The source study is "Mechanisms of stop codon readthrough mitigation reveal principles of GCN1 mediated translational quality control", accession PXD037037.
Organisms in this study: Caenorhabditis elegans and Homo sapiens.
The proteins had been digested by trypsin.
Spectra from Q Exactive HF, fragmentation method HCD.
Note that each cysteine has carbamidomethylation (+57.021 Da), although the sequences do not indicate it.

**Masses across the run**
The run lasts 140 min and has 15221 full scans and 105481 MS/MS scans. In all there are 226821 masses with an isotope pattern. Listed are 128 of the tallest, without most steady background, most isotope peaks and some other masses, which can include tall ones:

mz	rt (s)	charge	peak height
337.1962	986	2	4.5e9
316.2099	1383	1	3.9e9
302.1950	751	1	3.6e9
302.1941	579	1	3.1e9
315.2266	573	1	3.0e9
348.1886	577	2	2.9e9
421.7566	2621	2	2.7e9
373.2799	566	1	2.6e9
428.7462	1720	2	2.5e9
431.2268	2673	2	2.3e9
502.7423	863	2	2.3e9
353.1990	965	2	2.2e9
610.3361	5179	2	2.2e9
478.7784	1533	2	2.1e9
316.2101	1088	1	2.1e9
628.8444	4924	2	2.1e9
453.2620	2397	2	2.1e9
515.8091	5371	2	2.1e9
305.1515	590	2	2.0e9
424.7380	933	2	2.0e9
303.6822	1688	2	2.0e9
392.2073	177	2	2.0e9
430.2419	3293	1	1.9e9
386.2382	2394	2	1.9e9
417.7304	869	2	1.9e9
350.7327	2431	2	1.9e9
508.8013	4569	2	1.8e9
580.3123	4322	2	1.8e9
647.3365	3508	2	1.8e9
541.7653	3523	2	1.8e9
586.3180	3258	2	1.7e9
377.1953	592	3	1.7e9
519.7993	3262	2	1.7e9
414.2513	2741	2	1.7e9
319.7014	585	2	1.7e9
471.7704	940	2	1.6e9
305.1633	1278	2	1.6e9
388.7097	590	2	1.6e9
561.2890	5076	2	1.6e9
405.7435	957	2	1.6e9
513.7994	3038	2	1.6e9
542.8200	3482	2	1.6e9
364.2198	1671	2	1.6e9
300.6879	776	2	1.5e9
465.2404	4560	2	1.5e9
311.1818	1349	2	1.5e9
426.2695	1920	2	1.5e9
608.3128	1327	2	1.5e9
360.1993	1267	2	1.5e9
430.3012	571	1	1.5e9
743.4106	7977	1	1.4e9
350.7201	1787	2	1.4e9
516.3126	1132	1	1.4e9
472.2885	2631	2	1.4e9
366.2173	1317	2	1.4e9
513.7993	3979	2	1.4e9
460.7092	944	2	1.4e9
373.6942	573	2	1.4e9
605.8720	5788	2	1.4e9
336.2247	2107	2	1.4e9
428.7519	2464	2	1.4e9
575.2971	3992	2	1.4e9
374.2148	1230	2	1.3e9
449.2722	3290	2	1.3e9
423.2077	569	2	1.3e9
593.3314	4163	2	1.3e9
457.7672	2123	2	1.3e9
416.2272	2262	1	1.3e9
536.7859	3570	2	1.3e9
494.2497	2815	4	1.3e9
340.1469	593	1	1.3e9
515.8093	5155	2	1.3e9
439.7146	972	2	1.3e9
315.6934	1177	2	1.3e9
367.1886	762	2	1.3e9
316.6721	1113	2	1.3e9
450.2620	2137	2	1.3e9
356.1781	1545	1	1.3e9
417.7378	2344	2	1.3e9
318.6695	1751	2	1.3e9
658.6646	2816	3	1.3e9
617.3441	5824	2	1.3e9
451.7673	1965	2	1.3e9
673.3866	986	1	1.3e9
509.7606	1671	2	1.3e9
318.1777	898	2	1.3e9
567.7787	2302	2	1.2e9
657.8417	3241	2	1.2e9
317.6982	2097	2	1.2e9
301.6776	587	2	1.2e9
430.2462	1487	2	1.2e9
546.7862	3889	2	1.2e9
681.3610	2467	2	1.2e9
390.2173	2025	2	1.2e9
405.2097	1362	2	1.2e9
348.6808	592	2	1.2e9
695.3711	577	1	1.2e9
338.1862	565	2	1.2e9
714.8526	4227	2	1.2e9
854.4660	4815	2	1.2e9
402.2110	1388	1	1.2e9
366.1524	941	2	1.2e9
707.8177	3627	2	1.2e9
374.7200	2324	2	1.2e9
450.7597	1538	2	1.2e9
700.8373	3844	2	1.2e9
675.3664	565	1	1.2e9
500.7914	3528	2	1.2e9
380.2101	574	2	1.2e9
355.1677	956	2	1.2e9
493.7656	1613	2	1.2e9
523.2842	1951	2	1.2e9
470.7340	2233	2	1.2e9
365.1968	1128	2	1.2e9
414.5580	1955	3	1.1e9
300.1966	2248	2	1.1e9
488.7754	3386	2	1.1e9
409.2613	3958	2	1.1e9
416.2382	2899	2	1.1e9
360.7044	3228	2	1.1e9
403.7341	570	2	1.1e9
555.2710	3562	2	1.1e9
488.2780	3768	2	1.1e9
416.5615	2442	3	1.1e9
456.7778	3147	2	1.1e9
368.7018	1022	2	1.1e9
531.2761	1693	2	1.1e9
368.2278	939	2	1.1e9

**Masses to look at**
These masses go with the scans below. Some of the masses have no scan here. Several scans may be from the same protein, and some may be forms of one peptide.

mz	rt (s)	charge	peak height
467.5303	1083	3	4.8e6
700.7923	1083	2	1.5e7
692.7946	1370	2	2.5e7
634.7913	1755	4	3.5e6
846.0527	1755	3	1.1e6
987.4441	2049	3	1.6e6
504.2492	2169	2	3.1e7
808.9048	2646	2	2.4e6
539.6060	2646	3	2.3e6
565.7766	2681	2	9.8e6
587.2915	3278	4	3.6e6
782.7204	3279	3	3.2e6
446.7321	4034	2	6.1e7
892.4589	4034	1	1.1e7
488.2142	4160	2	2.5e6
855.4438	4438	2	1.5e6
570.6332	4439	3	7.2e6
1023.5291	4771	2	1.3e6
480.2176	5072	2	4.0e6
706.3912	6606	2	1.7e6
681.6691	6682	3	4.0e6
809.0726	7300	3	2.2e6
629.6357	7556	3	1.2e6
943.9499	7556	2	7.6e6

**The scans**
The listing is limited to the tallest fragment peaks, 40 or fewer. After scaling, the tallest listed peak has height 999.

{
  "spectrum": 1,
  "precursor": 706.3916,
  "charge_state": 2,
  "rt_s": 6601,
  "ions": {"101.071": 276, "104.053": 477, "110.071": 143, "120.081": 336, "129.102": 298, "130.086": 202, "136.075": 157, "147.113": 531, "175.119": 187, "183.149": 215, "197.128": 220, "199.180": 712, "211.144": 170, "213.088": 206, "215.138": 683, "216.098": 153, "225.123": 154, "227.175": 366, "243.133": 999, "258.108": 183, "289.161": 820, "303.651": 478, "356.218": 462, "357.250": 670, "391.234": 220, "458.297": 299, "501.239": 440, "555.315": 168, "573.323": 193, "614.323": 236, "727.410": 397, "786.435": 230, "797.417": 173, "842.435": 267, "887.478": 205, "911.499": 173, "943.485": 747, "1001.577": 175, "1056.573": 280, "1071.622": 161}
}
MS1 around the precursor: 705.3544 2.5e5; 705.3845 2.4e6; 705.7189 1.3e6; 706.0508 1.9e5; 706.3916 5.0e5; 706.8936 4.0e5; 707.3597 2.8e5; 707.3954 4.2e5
Fragment assignments: y1 (175.119) | y2 (289.161) | y4 (501.239) | y5 (614.323) | y6 (727.410) | y7 (842.435) | y8 (943.485) | y9 (1056.573) | b2 (243.133) | b3 (356.218) | b2-H2O (225.123) | a2 (215.138) | int LP-CO (183.149) | int LL-CO (199.180) | int LP (211.144) | int PD (213.088) | int LL (227.175)
Leading candidate: ELLITDLLPDNR (prob. 0.99)
From: CCAAT/enhancer-binding protein zeta (CEBPZ, Q03701, Homo sapiens)

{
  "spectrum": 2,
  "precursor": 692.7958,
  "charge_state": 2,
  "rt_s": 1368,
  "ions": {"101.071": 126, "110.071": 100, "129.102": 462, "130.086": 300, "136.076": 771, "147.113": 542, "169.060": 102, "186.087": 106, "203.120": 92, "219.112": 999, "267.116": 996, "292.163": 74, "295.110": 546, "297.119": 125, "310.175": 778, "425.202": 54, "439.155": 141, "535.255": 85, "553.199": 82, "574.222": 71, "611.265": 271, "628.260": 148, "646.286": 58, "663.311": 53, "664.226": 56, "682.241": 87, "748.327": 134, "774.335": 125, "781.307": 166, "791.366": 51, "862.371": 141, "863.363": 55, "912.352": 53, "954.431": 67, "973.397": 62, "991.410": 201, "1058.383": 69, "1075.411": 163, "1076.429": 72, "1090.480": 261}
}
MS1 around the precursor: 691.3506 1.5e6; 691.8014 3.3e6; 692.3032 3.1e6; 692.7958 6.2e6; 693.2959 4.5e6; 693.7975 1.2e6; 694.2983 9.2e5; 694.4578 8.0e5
Fragment assignments: y1 (147.113) | y2 (310.175) | y3 (425.202) | y5 (611.265) | y6 (748.327) | y7 (862.371) | y8 (991.410) | y9 (1090.480) | b2 (295.110) | b9 (1075.411) | y1-H2O (129.102) | y1-NH3 (130.086) | y2-H2O (292.163) | y8-H2O (973.397) | b9-NH3 (1058.383) | a2 (267.116) | int HGED (439.155) | H immonium (110.071) | Y immonium (136.076)
Leading candidate: YMVENHGEDYK (prob. 0.99)
From: Nucleolar protein 16 (NOP16, Q9Y3C1, Homo sapiens)

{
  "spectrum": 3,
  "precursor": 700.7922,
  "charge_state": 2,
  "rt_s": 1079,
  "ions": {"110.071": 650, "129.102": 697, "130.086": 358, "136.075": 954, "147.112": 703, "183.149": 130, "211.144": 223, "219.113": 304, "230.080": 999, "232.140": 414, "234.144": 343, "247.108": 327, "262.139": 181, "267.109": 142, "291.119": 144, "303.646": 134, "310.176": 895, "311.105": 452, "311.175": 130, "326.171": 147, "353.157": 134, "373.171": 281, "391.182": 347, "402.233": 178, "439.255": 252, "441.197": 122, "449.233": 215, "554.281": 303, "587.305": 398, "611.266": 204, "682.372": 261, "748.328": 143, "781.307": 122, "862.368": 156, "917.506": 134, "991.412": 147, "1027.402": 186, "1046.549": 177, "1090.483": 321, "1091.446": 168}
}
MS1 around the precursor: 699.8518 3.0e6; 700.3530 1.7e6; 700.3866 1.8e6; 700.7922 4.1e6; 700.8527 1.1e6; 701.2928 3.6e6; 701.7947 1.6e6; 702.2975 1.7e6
Compared with scan 2, the neutral mass is about 15.99 Da heavier. Recurring here: that scan's y1, y2, y5, y6, y7, y8 and y9. Shifted by that mass: that scan's b2 to 311.105.
Fragment assignments: y1 (147.112) | y2 (310.176) | y5 (611.266) | y6 (748.328) | y7 (862.368) | y8 (991.412) | y9 (1090.483) | b2 (311.105) | y1-H2O (129.102) | y1-NH3 (130.086) | b2-CH4SO (247.108) | H immonium (110.071) | Y immonium (136.075)
Leading candidate: YM(+15.99)VENHGEDYK (prob. 0.99)
From: Nucleolar protein 16 (NOP16, Q9Y3C1, Homo sapiens)
Likely also present: NTHENIQLSQSK/2 at m/z 699.85, with y2 (234.144) | b3 (353.157) | y4 (449.233) | y8 (917.506) | y9 (1046.549)

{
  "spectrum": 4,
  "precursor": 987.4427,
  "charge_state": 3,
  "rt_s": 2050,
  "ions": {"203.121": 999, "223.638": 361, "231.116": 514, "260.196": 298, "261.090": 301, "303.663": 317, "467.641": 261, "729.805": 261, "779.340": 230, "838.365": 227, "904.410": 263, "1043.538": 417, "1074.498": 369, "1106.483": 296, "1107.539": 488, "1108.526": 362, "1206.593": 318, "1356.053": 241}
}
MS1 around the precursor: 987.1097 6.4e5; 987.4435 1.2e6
Fragment assignments: y2 (260.196) | y9 (1107.539) | y10 (1206.593) | y19²⁺ (1106.483) | b2 (231.116) | y7-NH3 (904.410) | y9-CH4SO (1043.538) | y19-CH4SO²⁺ (1074.498) | a2 (203.121) | int ME (261.090)
Leading candidate: VMETSAQSSGDHQEQHVSVQEM(+15.99)QELK selected as M+2 (prob. 0.55)
From: Nucleoprotein TPR (TPR, P12270, Homo sapiens), if the peptide is right

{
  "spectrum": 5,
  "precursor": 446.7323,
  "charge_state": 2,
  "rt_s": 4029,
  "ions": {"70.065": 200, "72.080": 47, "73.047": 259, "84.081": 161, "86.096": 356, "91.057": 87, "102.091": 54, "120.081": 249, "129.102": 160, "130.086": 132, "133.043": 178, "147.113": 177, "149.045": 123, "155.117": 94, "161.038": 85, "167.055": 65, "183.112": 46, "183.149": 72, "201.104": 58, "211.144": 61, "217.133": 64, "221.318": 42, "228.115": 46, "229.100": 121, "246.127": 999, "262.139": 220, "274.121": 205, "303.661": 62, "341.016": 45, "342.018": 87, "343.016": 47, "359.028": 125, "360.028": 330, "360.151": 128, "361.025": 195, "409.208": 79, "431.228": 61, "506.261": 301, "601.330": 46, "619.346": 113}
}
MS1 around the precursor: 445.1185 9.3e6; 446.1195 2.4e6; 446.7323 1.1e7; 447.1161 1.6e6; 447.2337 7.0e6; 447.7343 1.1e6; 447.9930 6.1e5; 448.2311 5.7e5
Fragment assignments: y1 (147.113) | y2 (262.139) | y3 (409.208) | y4 (506.261) | y5 (619.346) | b2 (274.121) | y1-H2O (129.102) | y1-NH3 (130.086) | y5-H2O (601.330) | a1 (133.043) | a2 (246.127) | int LP-CO (183.149) | int LP (211.144) | P immonium (70.065) | K-NH3 immonium (84.081) | L/I immonium (86.096) | F immonium (120.081)
Leading candidate: CILPFDK (prob. 0.99)
From: SRA stem-loop-interacting RNA-binding protein, mitochondrial (SLIRP, Q9GZT3, Homo sapiens)

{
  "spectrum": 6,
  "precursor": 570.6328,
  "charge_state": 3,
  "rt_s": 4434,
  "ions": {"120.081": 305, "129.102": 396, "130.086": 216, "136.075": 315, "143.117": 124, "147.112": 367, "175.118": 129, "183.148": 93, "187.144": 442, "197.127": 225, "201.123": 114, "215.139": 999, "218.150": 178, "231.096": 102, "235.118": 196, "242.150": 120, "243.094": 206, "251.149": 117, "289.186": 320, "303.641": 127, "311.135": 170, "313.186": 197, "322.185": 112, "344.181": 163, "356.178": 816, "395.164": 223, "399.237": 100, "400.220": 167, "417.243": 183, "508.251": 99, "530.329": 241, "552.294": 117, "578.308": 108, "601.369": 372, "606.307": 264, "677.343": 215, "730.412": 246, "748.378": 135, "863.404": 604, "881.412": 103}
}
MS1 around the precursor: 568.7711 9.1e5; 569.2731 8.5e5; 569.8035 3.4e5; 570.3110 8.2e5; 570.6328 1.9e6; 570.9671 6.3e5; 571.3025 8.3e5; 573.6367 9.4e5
Fragment assignments: y1 (147.112) | y2 (218.150) | y3 (289.186) | y4 (417.243) | y5 (530.329) | y6 (601.369) | y7 (730.412) | b8 (881.412) | y1-H2O (129.102) | y1-NH3 (130.086) | y2-NH3 (201.123) | y4-H2O (399.237) | y4-NH3 (400.220) | b5-H2O (606.307) | b6-H2O (677.343) | b7-H2O (748.378) | b8-H2O (863.404) | a2 (215.139) | int LQ (242.150) | int LH (251.149) | int ALQ (313.186) | int LHA (322.185) | int HAAD (395.164)
Leading candidate: ELMLHAADVEALQAAK (prob. 0.99)
From: Nucleoprotein TPR (TPR, P12270, Homo sapiens)

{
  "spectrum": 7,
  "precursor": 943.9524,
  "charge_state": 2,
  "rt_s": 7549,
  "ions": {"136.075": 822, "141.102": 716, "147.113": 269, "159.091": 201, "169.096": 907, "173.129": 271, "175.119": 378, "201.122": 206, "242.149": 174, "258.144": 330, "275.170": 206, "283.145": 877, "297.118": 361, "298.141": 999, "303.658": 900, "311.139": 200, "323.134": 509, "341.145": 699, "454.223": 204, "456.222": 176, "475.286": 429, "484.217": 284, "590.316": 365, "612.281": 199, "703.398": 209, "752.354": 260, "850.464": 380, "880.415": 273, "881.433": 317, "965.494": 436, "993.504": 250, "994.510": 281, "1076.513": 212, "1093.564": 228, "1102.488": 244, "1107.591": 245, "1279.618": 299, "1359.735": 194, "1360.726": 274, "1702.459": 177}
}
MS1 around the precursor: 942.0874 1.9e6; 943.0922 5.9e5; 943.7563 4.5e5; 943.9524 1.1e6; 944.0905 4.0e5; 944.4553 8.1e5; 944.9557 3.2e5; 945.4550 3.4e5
Fragment assignments: y1 (147.113) | y2 (275.170) | y4 (475.286) | y5 (590.316) | y6 (703.398) | y7 (850.464) | y8 (965.494) | y9 (1093.564) | y10 (1279.618) | b2 (311.139) | y2-NH3 (258.144) | y9-NH3 (1076.513) | a2 (283.145) | int PAE (298.141) | int PAEW (484.217) | int PAEWQ (612.281) | Y immonium (136.075) | W immonium (159.091)
Leading candidate: FYPAEWQDFLDSLQK (prob. 0.99)
From: Nucleolar protein 16 (NOP16, Q9Y3C1, Homo sapiens)

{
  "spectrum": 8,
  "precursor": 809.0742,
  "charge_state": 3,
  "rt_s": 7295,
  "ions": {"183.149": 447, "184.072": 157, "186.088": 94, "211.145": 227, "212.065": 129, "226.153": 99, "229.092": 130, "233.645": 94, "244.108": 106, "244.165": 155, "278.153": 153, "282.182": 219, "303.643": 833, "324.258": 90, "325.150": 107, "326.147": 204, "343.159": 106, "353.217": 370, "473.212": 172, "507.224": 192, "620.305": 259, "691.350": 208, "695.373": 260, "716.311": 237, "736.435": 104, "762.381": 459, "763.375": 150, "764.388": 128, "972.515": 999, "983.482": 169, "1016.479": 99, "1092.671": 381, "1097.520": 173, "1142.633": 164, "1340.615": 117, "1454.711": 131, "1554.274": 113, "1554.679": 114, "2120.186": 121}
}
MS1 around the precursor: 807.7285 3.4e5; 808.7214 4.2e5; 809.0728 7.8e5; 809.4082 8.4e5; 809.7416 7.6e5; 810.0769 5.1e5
Fragment assignments: y2 (278.153) | y4 (507.224) | y5 (620.305) | y6 (691.350) | y7 (762.381) | y9 (972.515) | y11 (1142.633) | b3 (326.147) | b4 (473.212) | b6 (716.311) | b9 (983.482) | b10 (1097.520) | b12 (1340.615) | int LP-CO (183.149) | int AN (186.088) | int LP (211.145) | int WG (244.108) | int PIA (282.182) | int IND (343.159) | int PIAA (353.217)
Leading candidate: STHFWGPVANWGLPIAAINDMK (prob. 0.99)
From: Mitochondrial pyruvate carrier 1 (MPC1, Q9Y5U8, Homo sapiens)

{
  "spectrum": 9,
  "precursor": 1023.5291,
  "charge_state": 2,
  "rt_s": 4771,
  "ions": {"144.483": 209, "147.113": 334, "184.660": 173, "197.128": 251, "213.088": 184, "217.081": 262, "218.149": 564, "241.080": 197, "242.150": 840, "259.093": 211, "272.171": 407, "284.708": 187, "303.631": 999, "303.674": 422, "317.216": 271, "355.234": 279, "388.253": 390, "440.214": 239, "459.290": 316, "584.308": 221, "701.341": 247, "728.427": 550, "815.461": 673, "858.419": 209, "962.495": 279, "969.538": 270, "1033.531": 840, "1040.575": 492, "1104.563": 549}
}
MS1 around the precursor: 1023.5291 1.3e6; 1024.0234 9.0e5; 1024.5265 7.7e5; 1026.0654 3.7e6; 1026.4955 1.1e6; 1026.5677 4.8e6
Fragment assignments: y1 (147.113) | y2 (218.149) | y3 (317.216) | y4 (388.253) | y5 (459.290) | y8 (728.427) | y9 (815.461) | y10 (962.495) | y11 (1033.531) | y12 (1104.563) | b3 (242.150) | b4 (355.234) | y11-CH4SO (969.538) | y12-CH4SO (1040.575) | int SE (217.081) | int EE-H2O (241.080) | int EE (259.093)
Leading candidate: GAILSEEELAAM(+15.99)SPTAAAVAK (prob. 0.90)
From: Nucleoprotein TPR (TPR, P12270, Homo sapiens)

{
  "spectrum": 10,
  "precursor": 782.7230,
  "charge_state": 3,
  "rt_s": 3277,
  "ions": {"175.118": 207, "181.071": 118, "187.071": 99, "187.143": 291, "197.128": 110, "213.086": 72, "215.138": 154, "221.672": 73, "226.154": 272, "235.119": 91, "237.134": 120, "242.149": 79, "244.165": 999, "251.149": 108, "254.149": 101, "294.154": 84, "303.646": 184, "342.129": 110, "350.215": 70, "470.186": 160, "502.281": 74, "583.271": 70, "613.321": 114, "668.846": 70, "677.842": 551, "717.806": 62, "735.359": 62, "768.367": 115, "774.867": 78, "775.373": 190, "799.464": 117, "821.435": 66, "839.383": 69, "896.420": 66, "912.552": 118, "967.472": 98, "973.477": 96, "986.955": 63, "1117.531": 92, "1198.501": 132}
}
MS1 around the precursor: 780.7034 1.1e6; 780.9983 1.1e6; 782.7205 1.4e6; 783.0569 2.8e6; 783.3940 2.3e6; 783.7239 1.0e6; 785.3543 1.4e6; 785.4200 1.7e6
Fragment assignments: y2 (244.165) | y7 (799.464) | y8 (912.552) | y15²⁺ (821.435) | y18²⁺ (973.477) | b2 (215.138) | b14²⁺ (717.806) | y2-H2O (226.154) | b2-H2O (197.128) | b3-H2O (254.149) | a2 (187.143) | int VHI (350.215)
Leading candidate: LTGEGSCPHSGDVHIQINSIPK (prob. 0.90)
From: E3 ubiquitin-protein ligase RNFT1 (RNFT1, Q5M7Z0, Homo sapiens)

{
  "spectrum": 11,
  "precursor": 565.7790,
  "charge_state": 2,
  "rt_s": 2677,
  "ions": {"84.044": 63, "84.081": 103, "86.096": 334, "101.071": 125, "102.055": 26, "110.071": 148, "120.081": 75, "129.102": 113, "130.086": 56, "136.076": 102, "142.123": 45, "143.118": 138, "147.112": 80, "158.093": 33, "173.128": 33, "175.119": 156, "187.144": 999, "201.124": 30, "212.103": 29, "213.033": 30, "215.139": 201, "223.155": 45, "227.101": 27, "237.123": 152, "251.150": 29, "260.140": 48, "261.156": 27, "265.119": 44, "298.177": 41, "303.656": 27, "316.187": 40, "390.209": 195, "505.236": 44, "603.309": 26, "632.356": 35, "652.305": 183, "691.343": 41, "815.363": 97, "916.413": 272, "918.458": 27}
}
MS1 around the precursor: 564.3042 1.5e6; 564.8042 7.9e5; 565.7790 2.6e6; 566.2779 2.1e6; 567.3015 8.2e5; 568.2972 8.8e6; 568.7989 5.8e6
Fragment assignments: y1 (175.119) | y3 (390.209) | y4 (505.236) | y5 (652.305) | y6 (815.363) | y7 (916.413) | b2 (215.139) | b3 (316.187) | y1-NH3 (158.093) | b3-H2O (298.177) | a2 (187.144) | int TY-CO (237.123) | int TY (265.119) | Q-NH3 immonium (84.044) | L/I immonium (86.096) | Q immonium (101.071) | F immonium (120.081) | Y immonium (136.076)
Leading candidate: TITYFDSQR (prob. 0.99)
From: Sentrin-specific protease 3 (SENP3, Q9H4L4, Homo sapiens)

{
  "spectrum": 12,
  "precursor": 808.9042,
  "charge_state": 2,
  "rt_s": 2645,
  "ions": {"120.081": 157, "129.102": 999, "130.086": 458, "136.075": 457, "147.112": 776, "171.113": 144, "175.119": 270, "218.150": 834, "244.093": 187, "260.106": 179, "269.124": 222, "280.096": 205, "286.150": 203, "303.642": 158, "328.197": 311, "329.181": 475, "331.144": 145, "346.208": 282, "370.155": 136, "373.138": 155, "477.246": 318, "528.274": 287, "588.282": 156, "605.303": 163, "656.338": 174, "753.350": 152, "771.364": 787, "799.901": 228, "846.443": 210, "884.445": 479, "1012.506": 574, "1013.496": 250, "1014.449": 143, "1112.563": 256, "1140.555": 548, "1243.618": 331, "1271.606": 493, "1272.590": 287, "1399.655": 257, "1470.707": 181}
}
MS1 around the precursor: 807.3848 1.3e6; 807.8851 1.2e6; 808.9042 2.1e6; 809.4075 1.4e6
Fragment assignments: y1 (147.112) | y2 (218.150) | y3 (346.208) | y4 (477.246) | y5 (605.303) | y7 (846.443) | b2 (286.150) | b4 (528.274) | b5 (656.338) | b6 (771.364) | b7 (884.445) | b8 (1012.506) | b9 (1140.555) | b10 (1271.606) | b11 (1399.655) | b12 (1470.707) | y1-H2O (129.102) | y1-NH3 (130.086) | y3-H2O (328.197) | y3-NH3 (329.181) | y5-NH3 (588.282) | b2-NH3 (269.124) | b6-H2O (753.350) | a9 (1112.563) | prec-H2O²⁺ (799.901) | int QD (244.093) | int QM (260.106) | int MQA (331.144) | int EQD (373.138)
Leading candidate: ERLEQDLQQMQAK (prob. 0.99)
From: Nucleoprotein TPR (TPR, P12270, Homo sapiens)

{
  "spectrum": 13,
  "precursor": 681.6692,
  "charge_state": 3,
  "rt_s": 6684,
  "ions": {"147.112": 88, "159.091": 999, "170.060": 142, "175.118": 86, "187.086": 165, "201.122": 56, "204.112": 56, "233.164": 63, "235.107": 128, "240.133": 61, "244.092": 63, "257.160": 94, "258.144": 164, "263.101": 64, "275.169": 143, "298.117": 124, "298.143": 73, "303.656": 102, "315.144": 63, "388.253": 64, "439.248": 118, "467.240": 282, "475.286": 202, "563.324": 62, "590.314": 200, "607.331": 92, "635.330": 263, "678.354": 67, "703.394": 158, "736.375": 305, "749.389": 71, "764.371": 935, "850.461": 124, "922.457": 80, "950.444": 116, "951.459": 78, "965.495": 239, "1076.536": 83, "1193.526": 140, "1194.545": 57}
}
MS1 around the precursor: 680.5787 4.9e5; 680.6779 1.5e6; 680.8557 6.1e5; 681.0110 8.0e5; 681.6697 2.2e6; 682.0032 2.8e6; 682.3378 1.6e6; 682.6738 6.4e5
Compared with scan 7, this peptide measures about 156.10 Da heavier. Recurring here: that scan's y1, y2, y4, y5, y6, y7 and y8. Moved by the same mass: scan 7's b2 to 467.240 (b3 here).
Fragment assignments: y1 (147.112) | y2 (275.169) | y3 (388.253) | y4 (475.286) | y5 (590.314) | y6 (703.394) | y7 (850.461) | y8 (965.495) | b3 (467.240) | b5 (635.330) | b6 (764.371) | b7 (950.444) | b9 (1193.526) | y2-H2O (257.160) | y2-NH3 (258.144) | y9-NH3 (1076.536) | a3 (439.248) | a5 (607.331) | a6 (736.375) | a7 (922.457) | int SL (201.122) | int DF-CO (235.107) | int QD (244.092) | int DF (263.101) | int WQ (315.144) | W immonium (159.091)
Leading candidate: RFYPAEWQDFLDSLQK (prob. 0.99)
From: Nucleolar protein 16 (NOP16, Q9Y3C1, Homo sapiens)

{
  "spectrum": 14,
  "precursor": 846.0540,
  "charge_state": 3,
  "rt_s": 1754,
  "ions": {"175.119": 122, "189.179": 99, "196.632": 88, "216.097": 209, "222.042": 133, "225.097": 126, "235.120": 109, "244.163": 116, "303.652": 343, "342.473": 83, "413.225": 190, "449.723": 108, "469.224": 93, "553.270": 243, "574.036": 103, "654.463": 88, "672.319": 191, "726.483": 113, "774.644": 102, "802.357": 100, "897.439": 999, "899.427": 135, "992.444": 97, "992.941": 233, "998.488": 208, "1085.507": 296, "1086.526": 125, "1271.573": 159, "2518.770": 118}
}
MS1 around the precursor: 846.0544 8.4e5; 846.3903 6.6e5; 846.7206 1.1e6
Fragment assignments: y1 (175.119) | y3 (413.225) | y5 (672.319) | y7 (897.439) | y8 (998.488) | y9 (1085.507) | y11 (1271.573) | y19²⁺ (992.444) | b2 (216.097) | b5 (553.270) | int HS (225.097)
Leading candidate: SQLHSPPGTGSSEDASTPQCVHTR (prob. 0.90)
From: E3 ubiquitin-protein ligase RNFT1 (RNFT1, Q5M7Z0, Homo sapiens)

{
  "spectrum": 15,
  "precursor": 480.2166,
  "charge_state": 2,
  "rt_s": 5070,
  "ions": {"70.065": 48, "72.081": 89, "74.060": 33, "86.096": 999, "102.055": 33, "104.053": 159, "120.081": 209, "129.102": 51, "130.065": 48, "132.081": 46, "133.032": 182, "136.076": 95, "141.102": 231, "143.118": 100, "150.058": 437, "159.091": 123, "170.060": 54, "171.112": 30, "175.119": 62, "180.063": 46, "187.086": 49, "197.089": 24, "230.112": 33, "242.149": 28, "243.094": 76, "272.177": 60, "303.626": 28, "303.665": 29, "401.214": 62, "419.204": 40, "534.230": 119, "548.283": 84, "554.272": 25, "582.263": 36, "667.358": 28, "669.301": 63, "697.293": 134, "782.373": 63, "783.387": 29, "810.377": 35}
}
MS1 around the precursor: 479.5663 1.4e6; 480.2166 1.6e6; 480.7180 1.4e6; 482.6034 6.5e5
Fragment assignments: y1 (150.058) | b3 (419.204) | b4 (534.230) | b5 (697.293) | b6 (810.377) | a5 (669.301) | int RDYL (548.283) | int FRDY (582.263) | L/I immonium (86.096) | M immonium (104.053) | F immonium (120.081) | Y immonium (136.076)
Leading candidate: DFRDYLM (prob. 0.90)
From: Mitochondrial pyruvate carrier 1 (MPC1, Q9Y5U8, Homo sapiens)

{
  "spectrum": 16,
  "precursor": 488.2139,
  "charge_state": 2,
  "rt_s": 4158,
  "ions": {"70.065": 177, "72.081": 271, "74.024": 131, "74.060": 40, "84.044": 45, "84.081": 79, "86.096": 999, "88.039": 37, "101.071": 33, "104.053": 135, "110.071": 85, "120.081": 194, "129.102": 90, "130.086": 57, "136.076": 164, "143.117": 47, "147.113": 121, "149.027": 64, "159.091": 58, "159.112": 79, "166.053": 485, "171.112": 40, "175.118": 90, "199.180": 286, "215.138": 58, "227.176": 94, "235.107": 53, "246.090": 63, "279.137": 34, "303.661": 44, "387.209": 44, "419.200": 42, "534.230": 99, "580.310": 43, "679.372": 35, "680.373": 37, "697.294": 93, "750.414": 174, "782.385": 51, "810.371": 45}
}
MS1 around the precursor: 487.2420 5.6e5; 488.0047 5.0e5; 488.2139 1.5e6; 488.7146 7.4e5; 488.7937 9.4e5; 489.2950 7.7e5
Compared with scan 15, the neutral mass is about 15.99 Da heavier. Shared peaks include that scan's b3, b4, b5 and b6. Shifted by that mass: that scan's y1 to 166.053.
Fragment assignments: y1 (166.053) | y2 (279.137) | b3 (419.200) | b4 (534.230) | b5 (697.294) | b6 (810.371) | y2-CH4SO (215.138) | a1 (88.039) | a2 (235.107) | a6 (782.385) | L/I immonium (86.096) | M immonium (104.053) | F immonium (120.081) | Y immonium (136.076)
Leading candidate: DFRDYLM(+15.99) (prob. 0.95)
From: Mitochondrial pyruvate carrier 1 (MPC1, Q9Y5U8, Homo sapiens)

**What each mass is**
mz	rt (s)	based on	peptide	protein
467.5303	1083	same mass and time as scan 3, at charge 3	YM(+15.99)VENHGEDYK	NOP16
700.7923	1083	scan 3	YM(+15.99)VENHGEDYK	NOP16
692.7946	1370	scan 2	YMVENHGEDYK	NOP16
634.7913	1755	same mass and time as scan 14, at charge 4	SQLHSPPGTGSSEDASTPQCVHTR	RNFT1
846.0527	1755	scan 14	SQLHSPPGTGSSEDASTPQCVHTR	RNFT1
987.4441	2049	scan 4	VMETSAQSSGDHQEQHVSVQEM(+15.99)QELK selected as M+2 (uncertain)	TPR, if the peptide is right
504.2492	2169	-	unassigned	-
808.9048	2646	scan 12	ERLEQDLQQMQAK	TPR
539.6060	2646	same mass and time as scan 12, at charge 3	ERLEQDLQQMQAK	TPR
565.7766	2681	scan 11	TITYFDSQR	SENP3
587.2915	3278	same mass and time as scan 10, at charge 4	LTGEGSCPHSGDVHIQINSIPK	RNFT1
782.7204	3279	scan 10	LTGEGSCPHSGDVHIQINSIPK	RNFT1
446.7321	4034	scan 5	CILPFDK	SLIRP
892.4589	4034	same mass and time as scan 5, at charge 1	CILPFDK	SLIRP
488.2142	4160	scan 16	DFRDYLM(+15.99)	MPC1
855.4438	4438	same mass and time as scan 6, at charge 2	ELMLHAADVEALQAAK	TPR
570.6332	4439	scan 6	ELMLHAADVEALQAAK	TPR
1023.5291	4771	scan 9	GAILSEEELAAM(+15.99)SPTAAAVAK	TPR
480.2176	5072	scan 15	DFRDYLM	MPC1
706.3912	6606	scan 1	ELLITDLLPDNR	CEBPZ
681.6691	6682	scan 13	RFYPAEWQDFLDSLQK	NOP16
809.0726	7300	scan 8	STHFWGPVANWGLPIAAINDMK	MPC1
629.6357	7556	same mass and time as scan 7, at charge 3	FYPAEWQDFLDSLQK	NOP16
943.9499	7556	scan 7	FYPAEWQDFLDSLQK	NOP16

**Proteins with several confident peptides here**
- Scans 2, 3, 7 and 13: 3 peptides of Nucleolar protein 16 (NOP16, Q9Y3C1, Homo sapiens). These scans cover residues 121-131 and 157-172 of its 178 residues.
- Scans 6, 9 and 12: 3 peptides of Nucleoprotein TPR (TPR, P12270, Homo sapiens). These scans cover residues 367-387, 1085-1100 and 1284-1296 of its 2363 residues. Scan 4 may belong here too.
- Scans 8, 15 and 16: 2 peptides of Mitochondrial pyruvate carrier 1 (MPC1, Q9Y5U8, Homo sapiens). These scans cover residues 17-45 of its 109 residues.
- Scans 10 and 14: 2 peptides of E3 ubiquitin-protein ligase RNFT1 (RNFT1, Q5M7Z0, Homo sapiens). These scans cover residues 43-88 of its 435 residues.